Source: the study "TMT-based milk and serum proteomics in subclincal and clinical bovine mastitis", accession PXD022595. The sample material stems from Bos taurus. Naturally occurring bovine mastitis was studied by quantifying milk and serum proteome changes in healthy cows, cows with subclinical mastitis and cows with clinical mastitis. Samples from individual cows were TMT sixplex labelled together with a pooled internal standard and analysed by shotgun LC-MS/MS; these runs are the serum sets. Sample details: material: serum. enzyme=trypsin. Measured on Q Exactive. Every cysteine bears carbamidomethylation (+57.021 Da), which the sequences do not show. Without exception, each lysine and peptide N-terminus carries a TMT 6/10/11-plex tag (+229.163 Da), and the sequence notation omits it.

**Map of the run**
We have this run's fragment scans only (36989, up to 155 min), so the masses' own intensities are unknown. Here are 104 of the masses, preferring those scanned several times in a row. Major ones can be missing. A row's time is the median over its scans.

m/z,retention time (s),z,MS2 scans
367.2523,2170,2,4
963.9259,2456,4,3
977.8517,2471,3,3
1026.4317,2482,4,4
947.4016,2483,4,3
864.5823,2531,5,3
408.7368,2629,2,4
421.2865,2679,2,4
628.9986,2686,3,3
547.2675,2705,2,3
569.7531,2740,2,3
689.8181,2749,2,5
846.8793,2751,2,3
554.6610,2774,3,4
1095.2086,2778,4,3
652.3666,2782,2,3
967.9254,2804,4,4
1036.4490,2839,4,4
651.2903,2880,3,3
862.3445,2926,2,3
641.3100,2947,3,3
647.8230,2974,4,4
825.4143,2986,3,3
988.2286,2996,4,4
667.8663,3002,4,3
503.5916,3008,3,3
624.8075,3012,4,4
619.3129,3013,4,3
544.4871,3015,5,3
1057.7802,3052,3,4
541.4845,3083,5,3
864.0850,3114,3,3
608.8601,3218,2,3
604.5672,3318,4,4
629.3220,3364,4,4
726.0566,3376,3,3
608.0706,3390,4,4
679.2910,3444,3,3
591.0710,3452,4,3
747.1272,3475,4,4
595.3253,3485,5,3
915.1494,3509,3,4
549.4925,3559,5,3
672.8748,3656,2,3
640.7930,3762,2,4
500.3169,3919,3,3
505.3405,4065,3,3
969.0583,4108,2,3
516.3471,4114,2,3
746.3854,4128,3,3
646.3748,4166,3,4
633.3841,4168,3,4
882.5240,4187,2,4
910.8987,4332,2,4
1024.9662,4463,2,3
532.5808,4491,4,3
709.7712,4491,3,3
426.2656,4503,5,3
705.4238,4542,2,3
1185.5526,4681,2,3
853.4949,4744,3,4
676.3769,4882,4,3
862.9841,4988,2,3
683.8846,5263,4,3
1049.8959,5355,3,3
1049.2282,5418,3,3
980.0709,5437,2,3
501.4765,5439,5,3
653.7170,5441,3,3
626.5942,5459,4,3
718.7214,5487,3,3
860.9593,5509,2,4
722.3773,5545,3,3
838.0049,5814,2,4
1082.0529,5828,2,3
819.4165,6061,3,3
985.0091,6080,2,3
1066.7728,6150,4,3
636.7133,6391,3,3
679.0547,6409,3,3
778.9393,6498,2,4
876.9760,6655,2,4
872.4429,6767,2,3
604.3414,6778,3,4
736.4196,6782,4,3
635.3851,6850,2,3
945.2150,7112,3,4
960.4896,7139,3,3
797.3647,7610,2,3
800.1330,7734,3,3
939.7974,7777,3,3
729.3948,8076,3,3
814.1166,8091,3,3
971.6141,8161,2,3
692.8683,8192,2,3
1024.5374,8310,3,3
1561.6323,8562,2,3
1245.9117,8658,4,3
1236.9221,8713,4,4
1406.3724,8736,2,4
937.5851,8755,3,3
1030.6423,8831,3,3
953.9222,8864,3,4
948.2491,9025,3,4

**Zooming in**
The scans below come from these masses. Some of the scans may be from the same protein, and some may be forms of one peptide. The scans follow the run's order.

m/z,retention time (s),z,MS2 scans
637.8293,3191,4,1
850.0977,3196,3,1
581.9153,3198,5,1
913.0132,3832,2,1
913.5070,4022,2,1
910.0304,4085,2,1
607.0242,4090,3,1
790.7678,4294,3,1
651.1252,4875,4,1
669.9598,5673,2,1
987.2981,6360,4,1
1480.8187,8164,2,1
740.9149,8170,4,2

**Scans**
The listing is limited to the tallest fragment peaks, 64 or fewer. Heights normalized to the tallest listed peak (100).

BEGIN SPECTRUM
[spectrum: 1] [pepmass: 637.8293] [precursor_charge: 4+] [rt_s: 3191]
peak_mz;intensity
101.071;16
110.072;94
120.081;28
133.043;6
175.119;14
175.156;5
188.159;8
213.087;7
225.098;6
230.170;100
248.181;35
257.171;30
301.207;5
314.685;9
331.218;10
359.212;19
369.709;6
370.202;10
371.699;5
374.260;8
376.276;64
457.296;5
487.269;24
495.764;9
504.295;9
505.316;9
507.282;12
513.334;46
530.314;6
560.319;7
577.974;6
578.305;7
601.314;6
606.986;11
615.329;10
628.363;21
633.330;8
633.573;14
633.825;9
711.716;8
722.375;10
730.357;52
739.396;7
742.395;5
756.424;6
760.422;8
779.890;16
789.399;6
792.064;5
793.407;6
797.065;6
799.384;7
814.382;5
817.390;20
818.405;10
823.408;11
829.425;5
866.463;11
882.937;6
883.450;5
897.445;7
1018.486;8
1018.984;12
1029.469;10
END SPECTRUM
Top candidate: EQQDSPDGKDSFQDHK
Conf.: near certain
Marked peaks: 101.071 [imm Q], 110.072 [imm H], 120.081 [imm F], 213.087 [internal-PD], 230.170 [whole tag], 257.171 [y2²⁺], 314.685 [y3²⁺], 331.218 [a1], 359.212 [b1], 369.709 [y4-H2O²⁺], 370.202 [y4-NH3²⁺], 376.276 [y1], 487.269 [b2], 495.764 [y6²⁺], 507.282 [y9³⁺], 513.334 [y2], 530.314 [internal-DGK], 577.974 [y11³⁺], 578.305 [y11³⁺+i], 606.986 [y12³⁺], 615.329 [b3], 628.363 [y3], 633.330 [p-H2O⁴⁺], 633.573 [p-NH3⁴⁺], 633.825 [p-NH3⁴⁺+i], 722.375 [b9²⁺], 730.357 [b4], 739.396 [y4-NH3], 742.395 [internal-PDGKD], 756.424 [y4], 760.422 [y9²⁺], 779.890 [b10²⁺], 789.399 [a5], 799.384 [b5-H2O], 817.390 [b5], 823.408 [b11²⁺], 829.425 [internal-PDGKDS], 866.463 [y11²⁺], 1018.486 [b14²⁺], 1018.984 [b14²⁺+i], 1029.469 [b7]

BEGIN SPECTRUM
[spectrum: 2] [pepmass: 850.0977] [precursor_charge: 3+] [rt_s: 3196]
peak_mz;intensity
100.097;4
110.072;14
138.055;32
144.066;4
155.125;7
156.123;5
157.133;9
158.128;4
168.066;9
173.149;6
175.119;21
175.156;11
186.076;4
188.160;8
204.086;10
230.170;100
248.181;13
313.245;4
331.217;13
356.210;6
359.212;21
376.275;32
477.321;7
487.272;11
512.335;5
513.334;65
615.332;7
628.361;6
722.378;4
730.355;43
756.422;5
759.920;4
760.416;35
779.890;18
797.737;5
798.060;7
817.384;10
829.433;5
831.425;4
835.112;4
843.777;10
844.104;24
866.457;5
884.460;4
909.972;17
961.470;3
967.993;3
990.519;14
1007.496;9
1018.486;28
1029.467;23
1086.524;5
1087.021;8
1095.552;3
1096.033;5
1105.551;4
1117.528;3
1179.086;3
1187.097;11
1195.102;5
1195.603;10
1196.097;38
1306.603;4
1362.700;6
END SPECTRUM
Same neutral mass as scan 1, at another charge and at about the same time. Recurring here: scan 1's b10²⁺, b14²⁺, y1, y2, y3, y4, y9²⁺ and y11²⁺.
Top candidate: EQQDSPDGKDSFQDHK
Conf.: near certain
Marked peaks: 110.072 [imm H], 230.170 [whole tag], 331.217 [a1], 359.212 [b1], 376.275 [y1], 487.272 [b2], 513.334 [y2], 615.332 [b3], 628.361 [y3], 722.378 [b9²⁺], 730.355 [b4], 756.422 [y4], 760.416 [y9²⁺], 779.890 [b10²⁺], 817.384 [b5], 844.104 [p-H2O³⁺], 866.457 [y11²⁺], 909.972 [y12²⁺], 990.519 [y6], 1018.486 [b14²⁺], 1029.467 [b7], 1087.021 [b15²⁺], 1095.552 [y15²⁺], 1105.551 [y7]

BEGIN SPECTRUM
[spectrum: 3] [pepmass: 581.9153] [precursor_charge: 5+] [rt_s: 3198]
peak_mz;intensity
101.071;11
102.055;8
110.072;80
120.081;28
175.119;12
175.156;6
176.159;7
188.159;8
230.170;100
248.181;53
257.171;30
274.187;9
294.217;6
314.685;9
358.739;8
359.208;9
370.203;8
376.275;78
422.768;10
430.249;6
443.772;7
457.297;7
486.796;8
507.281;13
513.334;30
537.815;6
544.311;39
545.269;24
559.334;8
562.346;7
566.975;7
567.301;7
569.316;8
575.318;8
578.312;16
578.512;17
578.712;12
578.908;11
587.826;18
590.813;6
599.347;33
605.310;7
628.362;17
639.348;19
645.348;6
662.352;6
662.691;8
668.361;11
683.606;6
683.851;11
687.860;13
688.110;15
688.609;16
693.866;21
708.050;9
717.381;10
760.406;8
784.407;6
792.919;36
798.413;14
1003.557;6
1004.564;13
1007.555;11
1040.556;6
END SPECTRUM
Compared with scan 1, the neutral mass is about 357.25 Da heavier. The peaks in common include scan 1's y1, y2, y2²⁺, y3, y3²⁺ and y9³⁺.
Top candidate: KEQQDSPDGKDSFQDHK
Conf.: near certain
Marked peaks: 101.071 [imm Q], 102.055 [imm E], 110.072 [imm H], 120.081 [imm F], 230.170 [whole tag], 257.171 [y2²⁺], 294.217 [b1²⁺], 314.685 [y3²⁺], 358.739 [b2²⁺], 370.203 [y4-NH3²⁺], 376.275 [y1], 422.768 [b3²⁺], 486.796 [b4²⁺], 507.281 [y9³⁺], 513.334 [y2], 544.311 [b5²⁺], 578.312 [p-H2O⁵⁺], 578.512 [p-NH3⁵⁺], 578.712 [p-NH3⁵⁺+i], 578.908 [p-NH3⁵⁺+2i], 587.826 [b6²⁺], 628.362 [y3], 639.348 [b11³⁺], 668.361 [b12³⁺], 693.866 [b8²⁺], 717.381 [b13³⁺], 798.413 [b15³⁺]

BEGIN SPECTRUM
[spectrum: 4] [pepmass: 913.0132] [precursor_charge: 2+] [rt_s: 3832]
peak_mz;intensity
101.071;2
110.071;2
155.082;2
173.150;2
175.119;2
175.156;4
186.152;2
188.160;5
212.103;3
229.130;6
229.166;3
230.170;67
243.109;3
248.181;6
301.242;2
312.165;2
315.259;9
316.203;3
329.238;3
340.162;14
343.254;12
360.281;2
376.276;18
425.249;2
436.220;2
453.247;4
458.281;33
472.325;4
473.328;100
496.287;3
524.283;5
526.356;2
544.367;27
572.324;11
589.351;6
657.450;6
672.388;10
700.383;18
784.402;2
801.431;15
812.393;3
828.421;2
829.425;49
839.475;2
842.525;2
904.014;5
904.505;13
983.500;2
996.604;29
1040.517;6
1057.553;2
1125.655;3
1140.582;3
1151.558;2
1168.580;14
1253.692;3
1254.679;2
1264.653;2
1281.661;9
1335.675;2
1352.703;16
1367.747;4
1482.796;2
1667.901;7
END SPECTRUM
Top candidate: LDNQEPGGQIAPK
Conf.: near certain
Marked peaks: 101.071 [imm Q], 155.082 [internal-PG], 212.103 [internal-PGG], 230.170 [whole tag], 243.109 [internal-NQ], 315.259 [a1], 340.162 [internal-PGGQ], 343.254 [b1], 376.276 [y1], 453.247 [internal-PGGQI], 458.281 [b2], 473.328 [y2], 524.283 [internal-PGGQIA], 526.356 [y3-H2O], 544.367 [y3], 572.324 [b3], 657.450 [y4], 672.388 [a4], 700.383 [b4], 801.431 [a5], 812.393 [b5-NH3], 829.425 [b5], 842.525 [y6], 904.014 [p-H2O²⁺], 904.505 [p-NH3²⁺], 983.500 [b7], 996.604 [y8], 1040.517 [b8], 1125.655 [y9], 1140.582 [a9], 1151.558 [b9-NH3], 1168.580 [b9], 1281.661 [b10], 1335.675 [b11-NH3], 1352.703 [b11], 1367.747 [y11]

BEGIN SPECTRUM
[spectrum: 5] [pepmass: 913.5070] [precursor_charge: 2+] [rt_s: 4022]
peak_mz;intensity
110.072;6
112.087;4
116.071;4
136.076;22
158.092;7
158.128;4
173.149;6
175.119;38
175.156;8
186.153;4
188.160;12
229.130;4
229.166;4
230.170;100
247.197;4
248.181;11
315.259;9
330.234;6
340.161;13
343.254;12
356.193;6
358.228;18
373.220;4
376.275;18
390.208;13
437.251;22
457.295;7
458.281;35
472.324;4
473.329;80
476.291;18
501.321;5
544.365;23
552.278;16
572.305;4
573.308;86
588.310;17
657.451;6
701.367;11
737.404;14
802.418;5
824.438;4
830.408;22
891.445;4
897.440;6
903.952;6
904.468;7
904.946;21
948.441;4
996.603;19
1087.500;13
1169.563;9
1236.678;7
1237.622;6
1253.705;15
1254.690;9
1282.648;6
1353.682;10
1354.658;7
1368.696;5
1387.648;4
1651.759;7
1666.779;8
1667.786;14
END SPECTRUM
Against scan 4, this peptide measures about 0.99 Da heavier. Recurring here: that scan's b1, b2, y1, y2, y3, y4 and y8. Moved by the same mass: scan 4's b3 to 573.308, b4 to 701.367, b5 to 830.408, b9 to 1169.563, b10 to 1282.648.
Top candidate: LDN[Deamidated]QEPGGQIAPK
Conf.: near certain
Marked peaks: 230.170 [whole tag], 315.259 [a1], 340.161 [internal-PGGQ], 343.254 [b1], 356.193 [internal-GGQI], 376.275 [y1], 458.281 [b2], 473.329 [y2], 544.365 [y3], 573.308 [b3], 657.451 [y4], 701.367 [b4], 802.418 [a5], 830.408 [b5], 996.603 [y8], 1169.563 [b9], 1236.678 [y10-NH3], 1253.705 [y10], 1282.648 [b10], 1353.682 [b11]

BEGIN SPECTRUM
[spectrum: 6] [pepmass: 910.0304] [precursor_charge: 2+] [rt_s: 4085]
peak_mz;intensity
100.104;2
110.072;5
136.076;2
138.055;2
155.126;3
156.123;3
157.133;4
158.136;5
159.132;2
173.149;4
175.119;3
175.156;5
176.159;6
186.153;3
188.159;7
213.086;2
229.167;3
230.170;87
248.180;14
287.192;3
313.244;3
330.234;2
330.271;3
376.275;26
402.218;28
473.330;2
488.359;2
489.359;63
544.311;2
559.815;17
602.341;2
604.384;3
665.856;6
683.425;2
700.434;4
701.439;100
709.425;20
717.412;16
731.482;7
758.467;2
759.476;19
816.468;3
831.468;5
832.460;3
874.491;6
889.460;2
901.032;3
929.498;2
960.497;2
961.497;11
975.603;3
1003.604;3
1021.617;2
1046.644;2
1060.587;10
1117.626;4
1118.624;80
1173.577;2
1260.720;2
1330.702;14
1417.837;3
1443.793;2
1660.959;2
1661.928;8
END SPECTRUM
Top candidate: GDKPFDPDLK
Conf.: near certain
Marked peaks: 213.086 [internal-DP], 230.170 [whole tag], 287.192 [b1], 376.275 [y1], 402.218 [b2], 489.359 [y2], 559.815 [b6²⁺], 604.384 [y3], 665.856 [b8²⁺], 683.425 [y4-H2O], 701.439 [y4], 709.425 [y8²⁺], 717.412 [internal-DKPF], 731.482 [a3], 759.476 [b3], 816.468 [y5], 901.032 [p-H2O²⁺], 975.603 [a5], 1003.604 [b5], 1060.587 [y7], 1118.624 [b6], 1330.702 [b8], 1417.837 [y8], 1443.793 [b9]

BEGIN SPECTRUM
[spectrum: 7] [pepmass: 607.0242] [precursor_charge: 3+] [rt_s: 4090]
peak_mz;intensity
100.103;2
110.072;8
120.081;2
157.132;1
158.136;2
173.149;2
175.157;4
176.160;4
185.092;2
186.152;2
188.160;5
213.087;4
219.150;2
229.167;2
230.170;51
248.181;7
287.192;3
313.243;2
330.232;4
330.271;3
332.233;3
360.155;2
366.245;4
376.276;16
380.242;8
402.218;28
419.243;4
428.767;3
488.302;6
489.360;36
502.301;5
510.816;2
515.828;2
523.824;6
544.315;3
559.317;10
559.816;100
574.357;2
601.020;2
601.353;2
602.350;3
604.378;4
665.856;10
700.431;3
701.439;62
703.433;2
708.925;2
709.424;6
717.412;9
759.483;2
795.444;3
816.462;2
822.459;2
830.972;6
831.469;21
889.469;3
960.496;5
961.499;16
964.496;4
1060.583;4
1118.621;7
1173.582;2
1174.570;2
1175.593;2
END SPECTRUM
The same neutral mass as scan 6, in a different charge state and at about the same time. Recurring here: scan 6's b6²⁺, b8²⁺, y1, y2, y4, y5, y7 and y8²⁺.
Top candidate: GDKPFDPDLK
Conf.: near certain
Marked peaks: 120.081 [imm F], 185.092 [internal-DP-CO], 213.087 [internal-DP], 230.170 [whole tag], 287.192 [b1], 360.155 [internal-PFD], 376.276 [y1], 380.242 [b3²⁺], 402.218 [b2], 428.767 [b4²⁺], 489.360 [y2], 502.301 [b5²⁺], 559.816 [b6²⁺], 601.020 [p-H2O³⁺], 601.353 [p-NH3³⁺], 665.856 [b8²⁺], 701.439 [y4], 709.424 [y8²⁺], 717.412 [internal-DKPF], 759.483 [b3], 816.462 [y5], 1060.583 [y7], 1118.621 [b6]

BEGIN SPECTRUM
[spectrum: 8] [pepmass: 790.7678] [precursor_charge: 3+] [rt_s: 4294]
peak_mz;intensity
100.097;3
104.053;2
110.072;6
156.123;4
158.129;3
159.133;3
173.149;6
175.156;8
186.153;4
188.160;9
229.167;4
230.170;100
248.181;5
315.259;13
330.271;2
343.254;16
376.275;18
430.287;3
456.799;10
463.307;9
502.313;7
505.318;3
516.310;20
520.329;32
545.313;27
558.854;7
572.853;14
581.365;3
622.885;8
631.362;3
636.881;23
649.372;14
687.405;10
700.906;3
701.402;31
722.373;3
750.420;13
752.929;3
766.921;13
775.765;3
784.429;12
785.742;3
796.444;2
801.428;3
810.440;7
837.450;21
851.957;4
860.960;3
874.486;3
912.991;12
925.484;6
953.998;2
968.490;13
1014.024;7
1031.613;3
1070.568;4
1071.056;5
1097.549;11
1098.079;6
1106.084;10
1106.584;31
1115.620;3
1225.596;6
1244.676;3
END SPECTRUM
Top candidate: not identified

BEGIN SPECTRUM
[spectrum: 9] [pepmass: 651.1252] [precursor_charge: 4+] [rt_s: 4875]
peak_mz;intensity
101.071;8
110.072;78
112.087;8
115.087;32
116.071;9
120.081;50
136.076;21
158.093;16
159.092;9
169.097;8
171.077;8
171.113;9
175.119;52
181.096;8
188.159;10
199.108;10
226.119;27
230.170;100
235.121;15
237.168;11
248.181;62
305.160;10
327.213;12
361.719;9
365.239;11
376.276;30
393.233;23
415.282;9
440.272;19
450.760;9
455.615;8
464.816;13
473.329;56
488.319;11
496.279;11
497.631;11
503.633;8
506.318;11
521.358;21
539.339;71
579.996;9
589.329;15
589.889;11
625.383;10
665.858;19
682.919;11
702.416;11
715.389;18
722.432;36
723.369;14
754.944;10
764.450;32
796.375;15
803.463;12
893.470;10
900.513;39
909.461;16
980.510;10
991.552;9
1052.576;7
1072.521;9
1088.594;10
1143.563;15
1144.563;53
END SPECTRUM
Top candidate: LKEVLHADSGPCLPHLLSR at M+1
Conf.: near certain
Marked peaks: 110.072 [imm H], 112.087 [imm R-NH3], 158.093 [y1-NH3], 175.119 [y1], 230.170 [whole tag], 361.719 [y6²⁺], 415.282 [b3²⁺], 455.615 [b8³⁺], 464.816 [b4²⁺], 488.319 [y4], 503.633 [b10³⁺], 521.358 [b5²⁺], 589.329 [b12³⁺], 589.889 [b6²⁺], 625.383 [y5], 682.919 [b8²⁺], 722.432 [y6], 754.944 [b10²⁺]

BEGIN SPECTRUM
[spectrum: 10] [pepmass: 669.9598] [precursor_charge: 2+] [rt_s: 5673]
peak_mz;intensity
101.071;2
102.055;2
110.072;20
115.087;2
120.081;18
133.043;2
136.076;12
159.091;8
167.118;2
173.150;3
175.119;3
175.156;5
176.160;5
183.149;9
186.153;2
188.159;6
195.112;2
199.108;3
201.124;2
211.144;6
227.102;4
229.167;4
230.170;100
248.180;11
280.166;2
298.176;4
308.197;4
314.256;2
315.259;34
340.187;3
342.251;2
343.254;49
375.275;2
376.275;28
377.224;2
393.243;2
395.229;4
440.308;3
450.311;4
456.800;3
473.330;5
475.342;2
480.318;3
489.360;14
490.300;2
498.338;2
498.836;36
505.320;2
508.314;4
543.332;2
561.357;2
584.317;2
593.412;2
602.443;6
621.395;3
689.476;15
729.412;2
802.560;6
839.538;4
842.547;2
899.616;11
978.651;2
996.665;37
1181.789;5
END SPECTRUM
Top candidate: LPPLSLLK
Conf.: near certain
Marked peaks: 167.118 [internal-PP-CO], 183.149 [internal-PL-CO], 195.112 [internal-PP], 201.124 [internal-LS], 211.144 [internal-PL], 230.170 [whole tag], 280.166 [internal-PLS-H2O], 298.176 [internal-PLS], 308.197 [internal-PPL], 315.259 [a1], 343.254 [b1], 376.275 [y1], 395.229 [internal-PPLS], 440.308 [b2], 450.311 [y6²⁺], 489.360 [y2], 498.836 [y7²⁺], 508.314 [internal-PPLSL], 602.443 [y3], 621.395 [internal-PPLSLL], 689.476 [y4], 802.560 [y5], 899.616 [y6], 978.651 [y7-H2O], 996.665 [y7]

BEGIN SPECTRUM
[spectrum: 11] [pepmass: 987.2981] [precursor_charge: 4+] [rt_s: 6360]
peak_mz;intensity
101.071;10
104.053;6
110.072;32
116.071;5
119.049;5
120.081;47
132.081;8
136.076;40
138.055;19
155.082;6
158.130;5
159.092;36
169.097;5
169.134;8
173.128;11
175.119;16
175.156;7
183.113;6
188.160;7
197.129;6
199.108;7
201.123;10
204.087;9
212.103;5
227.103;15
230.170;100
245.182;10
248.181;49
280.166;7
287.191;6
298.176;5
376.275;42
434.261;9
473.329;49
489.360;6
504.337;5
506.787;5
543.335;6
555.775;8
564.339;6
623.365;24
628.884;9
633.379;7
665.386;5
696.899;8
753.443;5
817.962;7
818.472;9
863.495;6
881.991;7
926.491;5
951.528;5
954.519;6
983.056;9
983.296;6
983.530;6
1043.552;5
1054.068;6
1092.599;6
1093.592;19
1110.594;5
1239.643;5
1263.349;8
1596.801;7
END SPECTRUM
Top candidate: GFPIKEDFLEQSEQLFGAKPMSLTGMK at M+1
Conf.: near certain
Marked peaks: 101.071 [imm Q], 104.053 [imm M], 120.081 [imm F], 230.170 [whole tag], 287.191 [b1], 376.275 [y1], 434.261 [b2], 564.339 [y3], 623.365 [b7²⁺], 665.386 [y4], 696.899 [b8²⁺], 753.443 [b9²⁺], 817.962 [b10²⁺], 863.495 [y12²⁺], 881.991 [b11²⁺], 951.528 [b19³⁺], 1054.068 [b14²⁺], 1093.592 [y8], 1110.594 [b15²⁺], 1239.643 [b18-NH3²⁺]

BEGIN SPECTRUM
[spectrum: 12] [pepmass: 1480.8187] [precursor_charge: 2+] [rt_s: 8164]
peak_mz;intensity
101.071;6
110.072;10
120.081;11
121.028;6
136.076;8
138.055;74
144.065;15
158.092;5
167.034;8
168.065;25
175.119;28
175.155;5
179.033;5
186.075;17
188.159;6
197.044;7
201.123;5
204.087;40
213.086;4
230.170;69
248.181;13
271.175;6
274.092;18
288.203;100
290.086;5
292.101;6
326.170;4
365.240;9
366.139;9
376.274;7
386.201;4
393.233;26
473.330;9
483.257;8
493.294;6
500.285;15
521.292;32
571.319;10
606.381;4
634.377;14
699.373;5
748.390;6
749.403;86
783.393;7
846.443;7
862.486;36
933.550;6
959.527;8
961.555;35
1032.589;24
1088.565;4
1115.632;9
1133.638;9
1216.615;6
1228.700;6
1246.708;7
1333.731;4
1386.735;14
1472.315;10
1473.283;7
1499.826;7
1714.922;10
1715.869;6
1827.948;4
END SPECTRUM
Top candidate: YQLDLVATLSQLGLQELFQAPDLR
Conf.: near certain
Marked peaks: 101.071 [imm Q], 120.081 [imm F], 136.076 [imm Y], 158.092 [y1-NH3], 175.119 [y1], 201.123 [internal-LS], 213.086 [internal-PD], 230.170 [whole tag], 271.175 [y2-NH3], 288.203 [y2], 326.170 [internal-PDL], 365.240 [a1], 386.201 [y3-NH3], 393.233 [b1], 483.257 [y4-NH3], 493.294 [a2], 500.285 [y4], 521.292 [b2], 571.319 [y5], 606.381 [a3], 634.377 [b3], 699.373 [y6], 749.403 [b4], 846.443 [y7], 862.486 [b5], 959.527 [y8], 961.555 [b6], 1032.589 [b7], 1088.565 [y9], 1115.632 [b8-H2O], 1133.638 [b8], 1216.615 [y10], 1228.700 [b9-H2O], 1246.708 [b9], 1386.735 [y12], 1472.315 [p-NH3²⁺], 1499.826 [y13], 1714.922 [y15]

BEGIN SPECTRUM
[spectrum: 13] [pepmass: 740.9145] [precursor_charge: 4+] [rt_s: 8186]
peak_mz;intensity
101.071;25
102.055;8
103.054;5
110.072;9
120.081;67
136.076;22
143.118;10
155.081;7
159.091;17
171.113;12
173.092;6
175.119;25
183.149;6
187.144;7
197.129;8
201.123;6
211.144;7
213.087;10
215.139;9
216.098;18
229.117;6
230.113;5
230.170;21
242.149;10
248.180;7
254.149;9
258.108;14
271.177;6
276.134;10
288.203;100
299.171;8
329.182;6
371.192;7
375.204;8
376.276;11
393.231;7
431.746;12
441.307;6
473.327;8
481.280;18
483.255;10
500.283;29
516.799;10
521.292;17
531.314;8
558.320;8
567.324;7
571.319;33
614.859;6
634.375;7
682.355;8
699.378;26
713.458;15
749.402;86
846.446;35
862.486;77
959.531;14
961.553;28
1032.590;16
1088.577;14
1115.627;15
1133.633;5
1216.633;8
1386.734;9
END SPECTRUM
The same neutral mass as scan 12, in a different charge state and at about the same time. Recurring here: scan 12's y4, y5, y6, y7, y8, y9, y10 and y12.
Top candidate: YQLDLVATLSQLGLQELFQAPDLR
Conf.: near certain
Marked peaks: 101.071 [imm Q], 102.055 [imm E], 120.081 [imm F], 136.076 [imm Y], 143.118 [internal-VA-CO], 155.081 [internal-AT-H2O], 171.113 [internal-VA], 173.092 [internal-AT], 175.119 [y1], 187.144 [internal-TL-CO], 197.129 [internal-TL-H2O], 201.123 [internal-LS], 213.087 [internal-PD], 215.139 [internal-TL], 216.098 [internal-SQ], 229.117 [internal-LD], 230.113 [internal-QE-CO], 230.170 [whole tag], 242.149 [internal-QL], 258.108 [internal-QE], 271.177 [y2-NH3], 276.134 [internal-FQ], 288.203 [y2], 299.171 [internal-QLG], 329.182 [internal-LSQ], 371.192 [internal-LQE], 393.231 [b1], 483.255 [y4-NH3], 500.283 [y4], 521.292 [b2], 571.319 [y5], 634.375 [b3], 682.355 [y6-NH3], 699.378 [y6], 749.402 [b4], 846.446 [y7], 862.486 [b5], 959.531 [y8], 961.553 [b6], 1032.590 [b7], 1088.577 [y9], 1115.627 [b8-H2O], 1133.633 [b8], 1216.633 [y10], 1386.734 [y12]

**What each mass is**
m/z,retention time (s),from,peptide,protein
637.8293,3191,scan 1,EQQDSPDGKDSFQDHK,SERPINF2
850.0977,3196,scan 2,EQQDSPDGKDSFQDHK,SERPINF2
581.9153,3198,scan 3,KEQQDSPDGKDSFQDHK,SERPINF2
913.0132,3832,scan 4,LDNQEPGGQIAPK,SERPINF2
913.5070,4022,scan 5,LDN[Deamidated]QEPGGQIAPK,SERPINF2
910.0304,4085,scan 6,GDKPFDPDLK,SERPINF2
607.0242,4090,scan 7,GDKPFDPDLK,SERPINF2
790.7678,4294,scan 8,unknown,-
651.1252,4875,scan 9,LKEVLHADSGPCLPHLLSR at M+1,SERPINF2
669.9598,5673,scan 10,LPPLSLLK,SERPINF2
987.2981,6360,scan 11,GFPIKEDFLEQSEQLFGAKPMSLTGMK at M+1,SERPINF2
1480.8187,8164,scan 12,YQLDLVATLSQLGLQELFQAPDLR,SERPINF2
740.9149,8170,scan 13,YQLDLVATLSQLGLQELFQAPDLR,SERPINF2

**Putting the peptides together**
- Scans 1, 2, 3, 4, 5, 6, 7, 9, 10, 11, 12 and 13: 8 peptides of Alpha-2-antiplasmin (SERPINF2, P28800). These scans cover residues 45-65, 133-151, 172-198, 344-367, 446-462 and 467-476 of its 492 residues.